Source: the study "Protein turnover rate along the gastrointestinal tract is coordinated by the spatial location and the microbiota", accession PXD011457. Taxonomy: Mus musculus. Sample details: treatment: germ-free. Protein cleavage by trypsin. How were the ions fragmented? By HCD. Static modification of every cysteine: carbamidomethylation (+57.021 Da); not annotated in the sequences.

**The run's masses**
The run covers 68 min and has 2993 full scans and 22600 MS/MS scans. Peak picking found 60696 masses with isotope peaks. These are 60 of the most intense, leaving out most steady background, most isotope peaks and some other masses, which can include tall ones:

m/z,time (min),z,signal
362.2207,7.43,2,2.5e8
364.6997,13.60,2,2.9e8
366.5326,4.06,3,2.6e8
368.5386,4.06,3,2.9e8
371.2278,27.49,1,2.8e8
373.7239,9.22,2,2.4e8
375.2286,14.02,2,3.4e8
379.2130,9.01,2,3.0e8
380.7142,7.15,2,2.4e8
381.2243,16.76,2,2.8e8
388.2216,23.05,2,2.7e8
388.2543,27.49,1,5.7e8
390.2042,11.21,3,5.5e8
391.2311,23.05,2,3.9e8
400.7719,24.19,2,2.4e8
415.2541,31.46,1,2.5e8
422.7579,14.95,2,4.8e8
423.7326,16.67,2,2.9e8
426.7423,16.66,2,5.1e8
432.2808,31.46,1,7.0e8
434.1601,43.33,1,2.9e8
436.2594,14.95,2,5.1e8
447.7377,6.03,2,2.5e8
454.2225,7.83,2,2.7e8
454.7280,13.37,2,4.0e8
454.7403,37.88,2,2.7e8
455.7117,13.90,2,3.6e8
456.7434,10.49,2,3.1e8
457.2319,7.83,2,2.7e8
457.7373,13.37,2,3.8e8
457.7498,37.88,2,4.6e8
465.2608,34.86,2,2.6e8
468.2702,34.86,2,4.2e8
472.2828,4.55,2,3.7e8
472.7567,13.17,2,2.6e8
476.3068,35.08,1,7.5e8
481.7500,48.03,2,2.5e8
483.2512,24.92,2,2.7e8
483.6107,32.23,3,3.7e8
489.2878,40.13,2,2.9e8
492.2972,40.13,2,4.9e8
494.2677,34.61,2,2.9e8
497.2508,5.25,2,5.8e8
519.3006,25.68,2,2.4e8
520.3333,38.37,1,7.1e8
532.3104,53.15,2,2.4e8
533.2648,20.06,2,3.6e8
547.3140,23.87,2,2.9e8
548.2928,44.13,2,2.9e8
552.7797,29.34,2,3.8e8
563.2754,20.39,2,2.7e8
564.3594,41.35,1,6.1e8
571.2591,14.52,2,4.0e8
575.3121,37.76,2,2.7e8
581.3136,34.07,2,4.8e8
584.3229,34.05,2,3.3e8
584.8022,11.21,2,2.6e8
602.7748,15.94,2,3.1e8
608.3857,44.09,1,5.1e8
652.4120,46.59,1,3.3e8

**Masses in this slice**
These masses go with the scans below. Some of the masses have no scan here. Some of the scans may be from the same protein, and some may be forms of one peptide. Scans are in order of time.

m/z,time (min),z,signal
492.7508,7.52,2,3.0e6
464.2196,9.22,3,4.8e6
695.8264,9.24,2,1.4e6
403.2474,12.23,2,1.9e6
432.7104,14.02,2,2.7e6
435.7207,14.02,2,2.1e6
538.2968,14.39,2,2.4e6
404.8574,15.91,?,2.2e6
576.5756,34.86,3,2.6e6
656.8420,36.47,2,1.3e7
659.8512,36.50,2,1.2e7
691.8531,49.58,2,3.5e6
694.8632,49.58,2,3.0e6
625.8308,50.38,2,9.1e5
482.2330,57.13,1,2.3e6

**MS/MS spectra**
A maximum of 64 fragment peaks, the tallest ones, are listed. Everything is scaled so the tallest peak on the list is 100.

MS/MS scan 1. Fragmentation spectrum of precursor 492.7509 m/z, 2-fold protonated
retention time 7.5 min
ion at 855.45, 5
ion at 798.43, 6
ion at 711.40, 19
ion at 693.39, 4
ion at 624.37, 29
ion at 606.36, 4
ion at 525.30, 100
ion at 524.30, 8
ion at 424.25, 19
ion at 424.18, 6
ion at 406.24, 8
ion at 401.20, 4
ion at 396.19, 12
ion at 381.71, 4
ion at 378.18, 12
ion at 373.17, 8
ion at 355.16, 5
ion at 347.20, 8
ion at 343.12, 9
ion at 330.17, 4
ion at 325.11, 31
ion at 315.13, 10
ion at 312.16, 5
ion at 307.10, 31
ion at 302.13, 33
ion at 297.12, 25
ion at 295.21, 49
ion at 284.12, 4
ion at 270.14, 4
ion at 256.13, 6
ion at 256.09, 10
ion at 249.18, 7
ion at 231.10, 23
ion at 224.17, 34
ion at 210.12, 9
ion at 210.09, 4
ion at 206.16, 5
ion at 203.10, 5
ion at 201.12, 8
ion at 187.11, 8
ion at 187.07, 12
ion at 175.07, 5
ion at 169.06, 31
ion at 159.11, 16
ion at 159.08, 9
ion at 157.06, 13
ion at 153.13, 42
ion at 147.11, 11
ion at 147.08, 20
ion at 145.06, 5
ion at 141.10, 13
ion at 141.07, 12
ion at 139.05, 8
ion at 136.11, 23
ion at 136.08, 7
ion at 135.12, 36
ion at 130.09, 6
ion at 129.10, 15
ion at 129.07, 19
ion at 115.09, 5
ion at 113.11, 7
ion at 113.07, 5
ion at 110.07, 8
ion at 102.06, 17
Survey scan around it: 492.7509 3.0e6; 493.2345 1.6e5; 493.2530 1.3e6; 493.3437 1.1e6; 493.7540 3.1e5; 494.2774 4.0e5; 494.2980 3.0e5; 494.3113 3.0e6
Top candidate: EGSSVTEAAK(+6) - confident
Source protein: Band 4.1-like protein 3 (Epb41l3, Q9WV92)
Annotated peaks: 153.13 -> y1 +K(+6); 224.17 -> y2 +A; 295.21 -> y3 +A; 424.25 -> y4 +E; 525.30 -> y5 +T; 624.37 -> y6 +V; 711.40 -> y7 +S; 798.43 -> y8 +S; 855.45 -> y9 +G; 187.07 -> b2 +EG; 135.12 -> y1-H2O; 136.11 -> y1-NH3; 206.16 -> y2-H2O; 406.24 -> y4-H2O; 606.36 -> y6-H2O; 693.39 -> y7-H2O; 347.20 -> y7-H2O++; 169.06 -> b2-H2O; 256.09 -> b3-H2O; 343.12 -> b4-H2O; 102.06 -> a1; 159.08 -> a2; 145.06 -> internal GS; 147.08 -> internal SS-CO; 157.06 -> internal SS-H2O; 159.11 -> internal SV-CO; 175.07 -> internal SS; 187.11 -> internal SV; 201.12 -> internal VT; 203.10 -> internal TE-CO; 231.10 -> internal TE; 284.12 -> internal TEA-H2O; 302.13 -> internal TEA; 312.16 -> internal VTE-H2O; 330.17 -> internal VTE; 373.17 -> internal TEAA; 401.20 -> internal VTEA

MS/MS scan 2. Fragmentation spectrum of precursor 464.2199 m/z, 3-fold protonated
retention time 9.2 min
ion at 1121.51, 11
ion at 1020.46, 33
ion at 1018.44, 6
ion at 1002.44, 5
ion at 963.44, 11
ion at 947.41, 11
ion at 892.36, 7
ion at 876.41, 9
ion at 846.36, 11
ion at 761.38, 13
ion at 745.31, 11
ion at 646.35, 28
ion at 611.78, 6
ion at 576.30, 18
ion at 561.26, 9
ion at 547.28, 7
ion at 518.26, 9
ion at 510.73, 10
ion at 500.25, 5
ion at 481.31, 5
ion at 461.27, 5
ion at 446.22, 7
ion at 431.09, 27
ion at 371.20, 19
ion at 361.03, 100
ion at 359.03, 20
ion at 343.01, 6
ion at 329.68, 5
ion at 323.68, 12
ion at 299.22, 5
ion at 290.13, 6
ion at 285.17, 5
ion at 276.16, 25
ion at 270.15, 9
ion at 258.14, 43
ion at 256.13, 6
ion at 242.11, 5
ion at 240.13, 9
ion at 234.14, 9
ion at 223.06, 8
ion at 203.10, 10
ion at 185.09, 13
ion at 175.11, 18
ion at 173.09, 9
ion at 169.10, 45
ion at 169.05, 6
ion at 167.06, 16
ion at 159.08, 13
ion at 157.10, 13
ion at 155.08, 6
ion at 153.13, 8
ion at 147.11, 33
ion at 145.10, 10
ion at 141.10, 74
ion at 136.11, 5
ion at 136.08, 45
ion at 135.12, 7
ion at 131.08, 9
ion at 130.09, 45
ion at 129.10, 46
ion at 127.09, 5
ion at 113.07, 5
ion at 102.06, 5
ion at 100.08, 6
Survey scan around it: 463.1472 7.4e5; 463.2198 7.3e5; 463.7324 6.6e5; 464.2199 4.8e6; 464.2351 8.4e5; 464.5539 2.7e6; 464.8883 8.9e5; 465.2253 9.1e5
Top candidate: PATTGSDDVRDEK - confident
Source protein: Glucose-6-phosphate 1-dehydrogenase X (G6pdx, Q00612)
Annotated peaks: 147.11 -> y1 +K; 276.16 -> y2 +E; 547.28 -> y4 +RD; 646.35 -> y5 +V; 323.68 -> y5++; 761.38 -> y6 +D; 876.41 -> y7 +D; 963.44 -> y8 +S; 1020.46 -> y9 +G; 510.73 -> y9++; 1121.51 -> y10 +T; 561.26 -> y10++; 611.78 -> y11++ +T; 169.10 -> b2 +PA; 270.15 -> b3 +T; 129.10 -> y1-H2O; 130.09 -> y1-NH3; 258.14 -> y2-H2O; 1002.44 -> y9-H2O; 141.10 -> a2; 131.08 -> internal TG-CO; 145.10 -> internal AT-CO; 155.08 -> internal AT-H2O; 159.08 -> internal TG; 173.09 -> internal AT; 175.11 -> internal TT-CO; 185.09 -> internal TT-H2O; 203.10 -> internal TT; 371.20 -> internal DVR; 500.25 -> internal VRDE; 102.06 -> imm E

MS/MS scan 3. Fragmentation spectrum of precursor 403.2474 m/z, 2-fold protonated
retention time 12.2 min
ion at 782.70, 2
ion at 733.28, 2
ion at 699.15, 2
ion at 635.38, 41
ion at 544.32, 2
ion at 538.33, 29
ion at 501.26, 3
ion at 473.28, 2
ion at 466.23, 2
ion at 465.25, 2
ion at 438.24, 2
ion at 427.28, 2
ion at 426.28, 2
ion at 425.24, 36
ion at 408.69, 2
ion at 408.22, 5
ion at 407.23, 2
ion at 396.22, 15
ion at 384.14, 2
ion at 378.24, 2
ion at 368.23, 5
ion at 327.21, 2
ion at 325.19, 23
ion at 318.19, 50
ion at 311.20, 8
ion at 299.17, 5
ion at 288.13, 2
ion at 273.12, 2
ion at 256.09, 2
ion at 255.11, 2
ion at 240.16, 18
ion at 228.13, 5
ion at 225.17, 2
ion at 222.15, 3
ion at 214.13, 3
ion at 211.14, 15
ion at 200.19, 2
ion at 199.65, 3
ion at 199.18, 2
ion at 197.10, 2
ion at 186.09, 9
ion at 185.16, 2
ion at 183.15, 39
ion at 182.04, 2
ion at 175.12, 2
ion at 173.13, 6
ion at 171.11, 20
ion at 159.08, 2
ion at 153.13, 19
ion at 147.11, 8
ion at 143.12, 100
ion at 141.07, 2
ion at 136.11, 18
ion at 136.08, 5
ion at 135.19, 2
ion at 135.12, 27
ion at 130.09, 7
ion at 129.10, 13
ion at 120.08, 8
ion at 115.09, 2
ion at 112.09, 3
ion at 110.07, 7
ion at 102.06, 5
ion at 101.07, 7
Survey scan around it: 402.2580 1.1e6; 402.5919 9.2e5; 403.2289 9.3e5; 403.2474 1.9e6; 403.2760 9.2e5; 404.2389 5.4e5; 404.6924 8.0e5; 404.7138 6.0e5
Top candidate: AVPLNASK(+6) - confident
Source protein: Vesicle-associated membrane protein-associated protein A (Vapa, Q9WV55)
Annotated peaks: 153.13 -> y1 +K(+6); 240.16 -> y2 +S; 311.20 -> y3 +A; 425.24 -> y4 +N; 538.33 -> y5 +L; 635.38 -> y6 +P; 318.19 -> y6++; 171.11 -> b2 +AV; 135.12 -> y1-H2O; 136.11 -> y1-NH3; 222.15 -> y2-H2O; 407.23 -> y4-H2O; 408.22 -> y4-NH3; 143.12 -> a2; 141.07 -> internal AS-H2O; 159.08 -> internal AS; 183.15 -> internal PL-CO; 186.09 -> internal NA; 211.14 -> internal PL; 228.13 -> internal LN; 255.11 -> internal NAS-H2O; 273.12 -> internal NAS; 299.17 -> internal LNA; 325.19 -> internal PLN; 396.22 -> internal PLNA

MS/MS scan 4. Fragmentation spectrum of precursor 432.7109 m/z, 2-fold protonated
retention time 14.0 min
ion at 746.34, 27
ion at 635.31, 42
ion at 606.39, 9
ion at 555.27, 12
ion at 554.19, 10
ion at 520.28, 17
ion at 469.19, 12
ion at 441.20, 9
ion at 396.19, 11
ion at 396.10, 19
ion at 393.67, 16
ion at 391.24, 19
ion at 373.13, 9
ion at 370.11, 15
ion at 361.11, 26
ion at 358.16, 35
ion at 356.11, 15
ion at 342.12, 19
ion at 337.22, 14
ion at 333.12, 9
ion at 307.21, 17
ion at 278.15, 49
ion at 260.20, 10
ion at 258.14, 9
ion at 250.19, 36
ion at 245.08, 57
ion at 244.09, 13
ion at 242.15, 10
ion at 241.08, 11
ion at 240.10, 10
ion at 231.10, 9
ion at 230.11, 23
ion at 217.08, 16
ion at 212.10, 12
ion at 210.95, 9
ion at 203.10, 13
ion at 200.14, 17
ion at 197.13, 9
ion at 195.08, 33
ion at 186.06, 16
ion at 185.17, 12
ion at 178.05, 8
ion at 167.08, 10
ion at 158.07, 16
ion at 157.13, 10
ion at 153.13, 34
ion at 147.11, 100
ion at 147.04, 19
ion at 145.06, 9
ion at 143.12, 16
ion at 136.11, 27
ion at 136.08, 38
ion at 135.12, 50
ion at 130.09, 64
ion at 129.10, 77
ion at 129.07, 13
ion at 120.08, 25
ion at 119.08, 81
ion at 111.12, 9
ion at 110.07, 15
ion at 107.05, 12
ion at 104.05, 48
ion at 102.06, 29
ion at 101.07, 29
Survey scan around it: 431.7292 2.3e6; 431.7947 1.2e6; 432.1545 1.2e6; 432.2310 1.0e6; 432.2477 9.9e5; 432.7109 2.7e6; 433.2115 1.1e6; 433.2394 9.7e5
Top candidate: TQDELMK - confident
Source protein: Band 4.1-like protein 3 (Epb41l3, Q9WV92)
Annotated peaks: 147.11 -> y1 +K; 278.15 -> y2 +M; 391.24 -> y3 +L; 520.28 -> y4 +E; 635.31 -> y5 +D; 230.11 -> b2 +TQ; 129.10 -> y1-H2O; 130.09 -> y1-NH3; 746.34 -> y6-NH3; 212.10 -> b2-H2O; 358.16 -> internal DEL; 373.13 -> internal QDE; 101.07 -> imm Q; 102.06 -> imm E; 104.05 -> imm M

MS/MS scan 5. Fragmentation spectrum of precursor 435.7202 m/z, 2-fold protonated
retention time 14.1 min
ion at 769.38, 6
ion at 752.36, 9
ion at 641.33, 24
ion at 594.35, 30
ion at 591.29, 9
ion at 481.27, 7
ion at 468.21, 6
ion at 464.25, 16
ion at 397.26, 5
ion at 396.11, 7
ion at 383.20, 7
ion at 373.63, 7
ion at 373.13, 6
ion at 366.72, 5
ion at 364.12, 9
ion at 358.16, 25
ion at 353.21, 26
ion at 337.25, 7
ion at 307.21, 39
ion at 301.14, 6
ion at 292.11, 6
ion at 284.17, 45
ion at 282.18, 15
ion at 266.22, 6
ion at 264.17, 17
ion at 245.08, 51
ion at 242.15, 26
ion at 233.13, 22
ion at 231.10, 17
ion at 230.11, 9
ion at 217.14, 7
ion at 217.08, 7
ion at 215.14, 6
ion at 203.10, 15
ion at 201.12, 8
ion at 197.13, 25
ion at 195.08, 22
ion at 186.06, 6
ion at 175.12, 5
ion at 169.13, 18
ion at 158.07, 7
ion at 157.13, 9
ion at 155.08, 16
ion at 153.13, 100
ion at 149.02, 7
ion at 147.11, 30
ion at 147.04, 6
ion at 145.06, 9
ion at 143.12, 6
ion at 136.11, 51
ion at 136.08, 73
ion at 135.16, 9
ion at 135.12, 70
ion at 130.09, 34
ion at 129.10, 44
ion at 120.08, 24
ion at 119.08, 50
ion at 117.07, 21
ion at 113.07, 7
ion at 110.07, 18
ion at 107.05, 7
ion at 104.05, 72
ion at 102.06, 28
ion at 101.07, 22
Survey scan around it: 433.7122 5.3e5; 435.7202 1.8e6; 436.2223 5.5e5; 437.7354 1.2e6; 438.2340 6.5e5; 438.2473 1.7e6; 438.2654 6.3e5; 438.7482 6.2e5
Relative to scan 4, this peptide measures about 6.02 Da heavier. Recurring here: that scan's b2. Shifted by that mass: scan 4's y1 to 153.13, y2 to 284.17, y3 to 397.26, y5 to 641.33.
Top candidate: TQDELMK(+6) - confident
Source protein: Band 4.1-like protein 3 (Epb41l3, Q9WV92)
Annotated peaks: 153.13 -> y1 +K(+6); 284.17 -> y2 +M; 397.26 -> y3 +L; 641.33 -> y5 +DE; 769.38 -> y6 +Q; 230.11 -> b2 +TQ; 135.12 -> y1-H2O; 136.11 -> y1-NH3; 752.36 -> y6-NH3; 358.16 -> internal DEL; 101.07 -> imm Q; 102.06 -> imm E; 104.05 -> imm M

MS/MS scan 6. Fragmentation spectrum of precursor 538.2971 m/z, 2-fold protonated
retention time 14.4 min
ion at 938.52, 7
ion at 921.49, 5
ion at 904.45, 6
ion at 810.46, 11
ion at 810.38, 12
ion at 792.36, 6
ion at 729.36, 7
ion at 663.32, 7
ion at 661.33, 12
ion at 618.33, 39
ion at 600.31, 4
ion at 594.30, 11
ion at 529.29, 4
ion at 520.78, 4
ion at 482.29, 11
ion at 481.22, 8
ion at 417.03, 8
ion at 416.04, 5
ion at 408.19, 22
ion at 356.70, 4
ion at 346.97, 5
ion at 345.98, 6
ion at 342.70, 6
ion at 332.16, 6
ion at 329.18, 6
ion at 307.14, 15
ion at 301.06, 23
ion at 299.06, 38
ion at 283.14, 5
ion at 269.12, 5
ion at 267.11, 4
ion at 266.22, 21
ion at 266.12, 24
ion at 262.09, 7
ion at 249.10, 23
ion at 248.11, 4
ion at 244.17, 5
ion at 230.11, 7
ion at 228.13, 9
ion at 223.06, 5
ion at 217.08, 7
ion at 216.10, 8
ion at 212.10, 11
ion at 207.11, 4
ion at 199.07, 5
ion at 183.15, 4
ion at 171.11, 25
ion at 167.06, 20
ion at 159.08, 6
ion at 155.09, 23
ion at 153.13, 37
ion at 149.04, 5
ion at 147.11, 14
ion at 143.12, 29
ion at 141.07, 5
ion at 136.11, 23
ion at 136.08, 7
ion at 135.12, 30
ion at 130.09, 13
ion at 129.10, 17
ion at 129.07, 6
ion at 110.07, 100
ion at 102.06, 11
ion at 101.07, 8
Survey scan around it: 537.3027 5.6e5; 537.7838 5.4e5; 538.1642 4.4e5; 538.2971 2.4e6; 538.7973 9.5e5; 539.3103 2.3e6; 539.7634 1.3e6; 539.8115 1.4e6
Top candidate: HQTNISELK(+6) - confident
Source protein: Band 4.1-like protein 3 (Epb41l3, Q9WV92)
Annotated peaks: 153.13 -> y1 +K(+6); 266.22 -> y2 +L; 482.29 -> y4 +SE; 810.46 -> y7 +TNI; 938.52 -> y8 +Q; 266.12 -> b2 +HQ; 481.22 -> b4 +TN; 594.30 -> b5 +I; 810.38 -> b7 +SE; 135.12 -> y1-H2O; 136.11 -> y1-NH3; 921.49 -> y8-NH3; 248.11 -> b2-H2O; 249.10 -> b2-NH3; 663.32 -> b6-H2O; 332.16 -> b6-H2O++; 792.36 -> b7-H2O; 529.29 -> p-H2O++; 329.18 -> internal TNI; 101.07 -> imm Q; 102.06 -> imm E; 110.07 -> imm H

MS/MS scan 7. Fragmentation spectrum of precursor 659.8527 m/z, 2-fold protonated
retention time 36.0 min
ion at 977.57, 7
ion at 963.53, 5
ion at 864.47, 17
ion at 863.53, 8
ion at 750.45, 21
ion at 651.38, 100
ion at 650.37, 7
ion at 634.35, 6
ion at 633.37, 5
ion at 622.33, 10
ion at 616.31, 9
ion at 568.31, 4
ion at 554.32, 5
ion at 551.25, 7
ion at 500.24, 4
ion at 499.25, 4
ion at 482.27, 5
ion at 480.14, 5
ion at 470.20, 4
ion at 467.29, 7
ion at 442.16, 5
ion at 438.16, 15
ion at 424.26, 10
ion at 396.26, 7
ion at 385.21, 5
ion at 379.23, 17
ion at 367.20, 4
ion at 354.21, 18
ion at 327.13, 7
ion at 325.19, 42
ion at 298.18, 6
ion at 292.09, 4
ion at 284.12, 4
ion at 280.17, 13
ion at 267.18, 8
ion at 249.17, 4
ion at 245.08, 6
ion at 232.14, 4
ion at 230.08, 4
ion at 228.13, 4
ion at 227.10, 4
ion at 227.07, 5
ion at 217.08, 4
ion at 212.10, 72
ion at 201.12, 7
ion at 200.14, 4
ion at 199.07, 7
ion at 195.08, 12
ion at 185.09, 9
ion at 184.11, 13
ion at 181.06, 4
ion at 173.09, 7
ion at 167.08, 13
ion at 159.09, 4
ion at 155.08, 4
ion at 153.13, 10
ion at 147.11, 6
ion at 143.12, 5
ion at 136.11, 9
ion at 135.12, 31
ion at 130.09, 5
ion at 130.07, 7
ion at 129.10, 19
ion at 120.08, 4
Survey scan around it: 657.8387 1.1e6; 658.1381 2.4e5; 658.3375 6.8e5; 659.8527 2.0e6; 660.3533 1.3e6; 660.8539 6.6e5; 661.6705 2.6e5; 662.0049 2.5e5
Top candidate: EDPNLVPSISNK(+6) - confident
Source protein: Cytochrome c oxidase subunit 5B, mitochondrial (Cox5b, P19536)
Annotated peaks: 153.13 -> y1 +K(+6); 267.18 -> y2 +N; 354.21 -> y3 +S; 467.29 -> y4 +I; 554.32 -> y5 +S; 651.38 -> y6 +P; 750.45 -> y7 +V; 863.53 -> y8 +L; 977.57 -> y9 +N; 245.08 -> b2 +ED; 135.12 -> y1-H2O; 136.11 -> y1-NH3; 249.17 -> y2-H2O; 633.37 -> y6-H2O; 634.35 -> y6-NH3; 227.07 -> b2-H2O; 438.16 -> b4-H2O; 551.25 -> b5-H2O; 217.08 -> a2; 280.17 -> internal PSI-H2O; 298.18 -> internal PSI; 325.19 -> internal PNL; 327.13 -> internal DPN; 385.21 -> internal PSIS; 424.26 -> internal PNLV; 499.25 -> internal PSISN

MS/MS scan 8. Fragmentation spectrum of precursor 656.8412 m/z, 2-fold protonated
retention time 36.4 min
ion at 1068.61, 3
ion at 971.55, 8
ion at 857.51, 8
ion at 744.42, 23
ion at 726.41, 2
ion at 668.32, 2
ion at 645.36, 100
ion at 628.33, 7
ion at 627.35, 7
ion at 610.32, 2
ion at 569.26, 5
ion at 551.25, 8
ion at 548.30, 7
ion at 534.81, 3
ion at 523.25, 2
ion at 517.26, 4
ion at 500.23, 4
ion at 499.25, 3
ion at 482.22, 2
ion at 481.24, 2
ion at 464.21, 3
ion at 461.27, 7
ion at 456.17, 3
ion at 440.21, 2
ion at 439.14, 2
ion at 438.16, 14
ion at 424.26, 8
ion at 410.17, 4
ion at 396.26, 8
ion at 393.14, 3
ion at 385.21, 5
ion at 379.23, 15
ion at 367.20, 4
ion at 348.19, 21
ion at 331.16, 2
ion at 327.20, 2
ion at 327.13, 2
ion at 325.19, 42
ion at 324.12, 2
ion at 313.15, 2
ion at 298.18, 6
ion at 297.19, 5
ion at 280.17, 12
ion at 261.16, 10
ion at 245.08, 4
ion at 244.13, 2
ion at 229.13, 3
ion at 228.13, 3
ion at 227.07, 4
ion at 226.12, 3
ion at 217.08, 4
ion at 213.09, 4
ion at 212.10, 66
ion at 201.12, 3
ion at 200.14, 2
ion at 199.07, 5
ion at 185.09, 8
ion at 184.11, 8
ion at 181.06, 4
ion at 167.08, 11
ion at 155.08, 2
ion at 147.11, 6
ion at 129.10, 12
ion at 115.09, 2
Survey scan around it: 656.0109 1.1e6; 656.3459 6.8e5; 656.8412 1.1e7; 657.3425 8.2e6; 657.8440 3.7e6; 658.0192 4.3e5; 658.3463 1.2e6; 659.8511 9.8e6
Against scan 7, the neutral mass is about 6.02 Da lighter. Recurring here: that scan's b2. Shifted by that mass: scan 7's y1 to 147.11, y2 to 261.16, y3 to 348.19, y4 to 461.27, y5 to 548.30.
Top candidate: EDPNLVPSISNK - confident
Source protein: Cytochrome c oxidase subunit 5B, mitochondrial (Cox5b, P19536)
Annotated peaks: 147.11 -> y1 +K; 261.16 -> y2 +N; 348.19 -> y3 +S; 461.27 -> y4 +I; 548.30 -> y5 +S; 645.36 -> y6 +P; 744.42 -> y7 +V; 857.51 -> y8 +L; 971.55 -> y9 +N; 1068.61 -> y10 +P; 534.81 -> y10++; 245.08 -> b2 +ED; 456.17 -> b4 +PN; 569.26 -> b5 +L; 668.32 -> b6 +V; 129.10 -> y1-H2O; 244.13 -> y2-NH3; 331.16 -> y3-NH3; 627.35 -> y6-H2O; 628.33 -> y6-NH3; 726.41 -> y7-H2O; 227.07 -> b2-H2O; 324.12 -> b3-H2O; 438.16 -> b4-H2O; 439.14 -> b4-NH3; 551.25 -> b5-H2O; 217.08 -> a2; 167.08 -> internal PS-H2O; 184.11 -> internal PN-CO; 185.09 -> internal PS; 200.14 -> internal NL-CO; 201.12 -> internal SI; 212.10 -> internal PN; 213.09 -> internal DP; 228.13 -> internal NL; 280.17 -> internal PSI-H2O; 298.18 -> internal PSI; 325.19 -> internal PNL; 327.13 -> internal DPN; 327.20 -> internal NLV; 385.21 -> internal PSIS; 424.26 -> internal PNLV; 440.21 -> internal DPNL; 499.25 -> internal PSISN

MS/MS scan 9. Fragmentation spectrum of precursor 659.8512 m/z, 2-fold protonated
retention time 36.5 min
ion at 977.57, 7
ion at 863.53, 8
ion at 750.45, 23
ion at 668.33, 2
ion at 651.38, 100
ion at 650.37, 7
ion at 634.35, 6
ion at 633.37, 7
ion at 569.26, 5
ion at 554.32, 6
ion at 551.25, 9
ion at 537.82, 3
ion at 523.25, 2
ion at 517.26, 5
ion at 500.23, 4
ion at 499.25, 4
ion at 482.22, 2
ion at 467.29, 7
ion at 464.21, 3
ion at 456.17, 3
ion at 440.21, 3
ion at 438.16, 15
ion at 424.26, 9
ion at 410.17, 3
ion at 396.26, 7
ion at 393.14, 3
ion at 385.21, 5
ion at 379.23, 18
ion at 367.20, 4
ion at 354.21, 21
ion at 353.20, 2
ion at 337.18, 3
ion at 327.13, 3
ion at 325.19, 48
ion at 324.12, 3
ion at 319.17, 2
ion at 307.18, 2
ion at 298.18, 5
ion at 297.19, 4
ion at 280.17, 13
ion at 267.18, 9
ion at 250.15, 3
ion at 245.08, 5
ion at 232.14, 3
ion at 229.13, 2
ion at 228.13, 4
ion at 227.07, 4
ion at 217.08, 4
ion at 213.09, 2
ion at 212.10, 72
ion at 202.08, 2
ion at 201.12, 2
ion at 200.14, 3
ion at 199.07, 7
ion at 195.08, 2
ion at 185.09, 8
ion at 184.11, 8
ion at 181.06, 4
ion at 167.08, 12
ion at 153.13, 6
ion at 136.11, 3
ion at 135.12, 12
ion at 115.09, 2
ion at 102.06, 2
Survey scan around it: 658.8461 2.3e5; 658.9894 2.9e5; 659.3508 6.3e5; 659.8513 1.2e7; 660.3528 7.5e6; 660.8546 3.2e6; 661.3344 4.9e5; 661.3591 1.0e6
The same precursor as scan 7. Recurring here: scan 7's y2, y3, y4, y5, y6, y7, y8 and y9.
Top candidate: EDPNLVPSISNK(+6) - confident
Source protein: Cytochrome c oxidase subunit 5B, mitochondrial (Cox5b, P19536)
Annotated peaks: 153.13 -> y1 +K(+6); 267.18 -> y2 +N; 354.21 -> y3 +S; 467.29 -> y4 +I; 554.32 -> y5 +S; 651.38 -> y6 +P; 750.45 -> y7 +V; 863.53 -> y8 +L; 977.57 -> y9 +N; 537.82 -> y10++ +P; 245.08 -> b2 +ED; 456.17 -> b4 +PN; 569.26 -> b5 +L; 668.33 -> b6 +V; 135.12 -> y1-H2O; 136.11 -> y1-NH3; 250.15 -> y2-NH3; 337.18 -> y3-NH3; 633.37 -> y6-H2O; 634.35 -> y6-NH3; 227.07 -> b2-H2O; 324.12 -> b3-H2O; 438.16 -> b4-H2O; 551.25 -> b5-H2O; 102.06 -> a1; 217.08 -> a2; 167.08 -> internal PS-H2O; 184.11 -> internal PN-CO; 185.09 -> internal PS; 200.14 -> internal NL-CO; 201.12 -> internal SI; 202.08 -> internal SN; 212.10 -> internal PN; 213.09 -> internal DP; 228.13 -> internal NL; 280.17 -> internal PSI-H2O; 298.18 -> internal PSI; 325.19 -> internal PNL; 327.13 -> internal DPN; 385.21 -> internal PSIS; 424.26 -> internal PNLV; 440.21 -> internal DPNL; 499.25 -> internal PSISN

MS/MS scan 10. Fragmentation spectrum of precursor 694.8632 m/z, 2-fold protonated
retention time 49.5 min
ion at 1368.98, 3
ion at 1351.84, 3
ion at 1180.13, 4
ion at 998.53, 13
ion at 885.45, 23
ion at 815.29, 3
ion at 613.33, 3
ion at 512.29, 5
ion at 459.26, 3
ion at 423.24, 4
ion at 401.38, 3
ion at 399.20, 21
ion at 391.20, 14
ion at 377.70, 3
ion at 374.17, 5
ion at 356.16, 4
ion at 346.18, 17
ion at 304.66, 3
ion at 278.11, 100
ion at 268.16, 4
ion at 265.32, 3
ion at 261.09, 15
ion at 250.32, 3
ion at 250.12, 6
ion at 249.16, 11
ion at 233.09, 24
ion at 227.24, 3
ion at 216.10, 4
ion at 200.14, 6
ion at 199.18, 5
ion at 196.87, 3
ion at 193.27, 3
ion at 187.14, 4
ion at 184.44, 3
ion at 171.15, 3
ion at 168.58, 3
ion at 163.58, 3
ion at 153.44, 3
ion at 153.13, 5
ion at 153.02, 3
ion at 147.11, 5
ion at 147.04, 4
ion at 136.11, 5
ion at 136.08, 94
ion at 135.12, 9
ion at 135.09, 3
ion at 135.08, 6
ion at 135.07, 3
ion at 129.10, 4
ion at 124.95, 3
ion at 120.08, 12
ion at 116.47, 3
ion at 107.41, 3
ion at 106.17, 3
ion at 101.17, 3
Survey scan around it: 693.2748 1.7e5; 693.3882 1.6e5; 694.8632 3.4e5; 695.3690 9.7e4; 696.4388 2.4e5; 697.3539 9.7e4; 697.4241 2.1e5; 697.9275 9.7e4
Top candidate: YNILGTNTIMDK(+6) - confident
Source protein: Heterogeneous nuclear ribonucleoprotein U (Hnrnpu, Q8VEK3)
Annotated peaks: 153.13 -> y1 +K(+6); 268.16 -> y2 +D; 399.20 -> y3 +M; 512.29 -> y4 +I; 613.33 -> y5 +T; 885.45 -> y8 +GTN; 998.53 -> y9 +L; 278.11 -> b2 +YN; 391.20 -> b3 +I; 135.12 -> y1-H2O; 136.11 -> y1-NH3; 261.09 -> b2-NH3; 250.12 -> a2; 216.10 -> internal TN; 374.17 -> internal GTNT; 136.08 -> imm Y

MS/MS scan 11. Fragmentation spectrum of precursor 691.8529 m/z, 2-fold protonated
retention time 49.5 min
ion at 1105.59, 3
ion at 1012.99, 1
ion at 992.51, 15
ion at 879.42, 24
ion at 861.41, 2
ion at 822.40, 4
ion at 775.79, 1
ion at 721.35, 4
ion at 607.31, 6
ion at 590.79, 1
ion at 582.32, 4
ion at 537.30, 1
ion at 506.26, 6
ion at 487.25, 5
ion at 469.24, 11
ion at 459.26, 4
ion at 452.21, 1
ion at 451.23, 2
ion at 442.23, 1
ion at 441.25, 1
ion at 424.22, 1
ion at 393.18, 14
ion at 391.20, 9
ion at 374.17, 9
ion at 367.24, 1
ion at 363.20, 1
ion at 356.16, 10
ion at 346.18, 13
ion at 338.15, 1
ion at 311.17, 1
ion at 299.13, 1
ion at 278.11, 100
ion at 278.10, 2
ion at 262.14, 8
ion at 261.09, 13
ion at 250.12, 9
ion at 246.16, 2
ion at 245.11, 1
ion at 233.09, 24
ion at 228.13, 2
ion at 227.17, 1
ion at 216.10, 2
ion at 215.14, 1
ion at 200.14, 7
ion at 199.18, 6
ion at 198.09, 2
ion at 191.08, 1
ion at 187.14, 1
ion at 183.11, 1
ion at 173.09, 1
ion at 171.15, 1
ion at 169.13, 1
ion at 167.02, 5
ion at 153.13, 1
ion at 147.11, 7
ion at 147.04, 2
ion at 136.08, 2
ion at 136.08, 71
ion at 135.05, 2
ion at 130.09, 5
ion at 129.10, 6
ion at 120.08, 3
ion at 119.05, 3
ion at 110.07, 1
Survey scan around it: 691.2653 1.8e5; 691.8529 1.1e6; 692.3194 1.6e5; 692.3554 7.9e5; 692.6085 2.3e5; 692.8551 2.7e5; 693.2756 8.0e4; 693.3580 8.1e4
Compared with scan 10, the neutral mass is about 6.02 Da lighter. The peaks in common include scan 10's b2 and b3. Moved by the same mass: scan 10's y1 to 147.11, y2 to 262.14, y3 to 393.18, y4 to 506.26, y5 to 607.31.
Top candidate: YNILGTNTIMDK - confident
Source protein: Heterogeneous nuclear ribonucleoprotein U (Hnrnpu, Q8VEK3)
Annotated peaks: 147.11 -> y1 +K; 262.14 -> y2 +D; 393.18 -> y3 +M; 506.26 -> y4 +I; 607.31 -> y5 +T; 721.35 -> y6 +N; 822.40 -> y7 +T; 879.42 -> y8 +G; 992.51 -> y9 +L; 1105.59 -> y10 +I; 278.11 -> b2 +YN; 391.20 -> b3 +I; 129.10 -> y1-H2O; 130.09 -> y1-NH3; 245.11 -> y2-NH3; 861.41 -> y8-H2O; 261.09 -> b2-NH3; 374.17 -> b3-NH3; 487.25 -> b4-NH3; 250.12 -> a2; 363.20 -> a3; 187.14 -> internal TI-CO; 198.09 -> internal TN-H2O; 199.18 -> internal IL-CO; 200.14 -> internal NI-CO; 215.14 -> internal TI; 216.10 -> internal TN; 227.17 -> internal IL; 228.13 -> internal NI; 136.08 -> imm Y

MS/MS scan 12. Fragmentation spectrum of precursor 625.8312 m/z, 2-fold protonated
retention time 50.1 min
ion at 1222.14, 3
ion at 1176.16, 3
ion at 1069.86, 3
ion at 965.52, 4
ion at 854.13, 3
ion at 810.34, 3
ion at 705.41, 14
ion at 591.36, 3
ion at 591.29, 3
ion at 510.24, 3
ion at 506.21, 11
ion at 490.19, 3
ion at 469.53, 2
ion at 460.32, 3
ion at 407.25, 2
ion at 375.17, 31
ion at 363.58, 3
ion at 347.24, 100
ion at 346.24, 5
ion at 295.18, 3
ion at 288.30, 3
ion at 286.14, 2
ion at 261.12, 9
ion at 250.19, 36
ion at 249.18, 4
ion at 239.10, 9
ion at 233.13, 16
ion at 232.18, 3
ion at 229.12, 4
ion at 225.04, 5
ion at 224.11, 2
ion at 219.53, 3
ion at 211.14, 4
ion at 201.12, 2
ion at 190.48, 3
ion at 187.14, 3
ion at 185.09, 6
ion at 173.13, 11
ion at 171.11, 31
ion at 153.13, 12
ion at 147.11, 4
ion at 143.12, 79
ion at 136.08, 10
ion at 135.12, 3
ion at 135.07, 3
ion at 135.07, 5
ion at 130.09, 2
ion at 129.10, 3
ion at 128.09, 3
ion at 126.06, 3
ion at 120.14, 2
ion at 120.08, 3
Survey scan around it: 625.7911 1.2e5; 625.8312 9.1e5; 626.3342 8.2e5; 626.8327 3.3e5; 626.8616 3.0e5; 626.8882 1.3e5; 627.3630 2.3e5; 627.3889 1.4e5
Top candidate: GLDPYNMLPPK(+6) - confident
Source protein: Cytochrome c oxidase subunit 5B, mitochondrial (Cox5b, P19536)
Annotated peaks: 153.13 -> y1 +K(+6); 250.19 -> y2 +P; 347.24 -> y3 +P; 460.32 -> y4 +L; 591.36 -> y5 +M; 705.41 -> y6 +N; 965.52 -> y8 +PY; 171.11 -> b2 +GL; 286.14 -> b3 +D; 135.12 -> y1-H2O; 232.18 -> y2-H2O; 143.12 -> a2; 201.12 -> internal LD-CO; 211.14 -> internal LP; 229.12 -> internal LD; 233.13 -> internal PY-CO; 261.12 -> internal PY; 375.17 -> internal PYN; 490.19 -> internal DPYN; 506.21 -> internal PYNM; 136.08 -> imm Y

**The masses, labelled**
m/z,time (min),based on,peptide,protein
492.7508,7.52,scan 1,EGSSVTEAAK(+6),Epb41l3
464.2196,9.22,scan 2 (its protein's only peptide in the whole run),PATTGSDDVRDEK,G6pdx (rests on one peptide)
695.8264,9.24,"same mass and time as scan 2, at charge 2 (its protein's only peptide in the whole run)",PATTGSDDVRDEK,G6pdx (rests on one peptide)
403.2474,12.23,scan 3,AVPLNASK(+6),Vapa
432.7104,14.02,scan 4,TQDELMK,Epb41l3
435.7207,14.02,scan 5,TQDELMK(+6),Epb41l3
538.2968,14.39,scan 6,HQTNISELK(+6),Epb41l3
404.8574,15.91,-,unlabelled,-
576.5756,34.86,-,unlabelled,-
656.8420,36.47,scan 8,EDPNLVPSISNK,Cox5b
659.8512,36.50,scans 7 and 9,EDPNLVPSISNK(+6),Cox5b
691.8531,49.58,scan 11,YNILGTNTIMDK,Hnrnpu
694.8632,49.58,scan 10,YNILGTNTIMDK(+6),Hnrnpu
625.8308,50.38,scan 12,GLDPYNMLPPK(+6),Cox5b
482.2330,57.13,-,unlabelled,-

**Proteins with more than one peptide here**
- Scans 1, 4, 5 and 6: 3 peptides of Band 4.1-like protein 3 (Epb41l3, Q9WV92). These scans cover residues 563-578 and 737-746 of its 929 residues.
- Scans 7, 8, 9 and 12: 2 peptides of Cytochrome c oxidase subunit 5B, mitochondrial (Cox5b, P19536). These scans cover residues 57-67 and 74-85 of its 128 residues.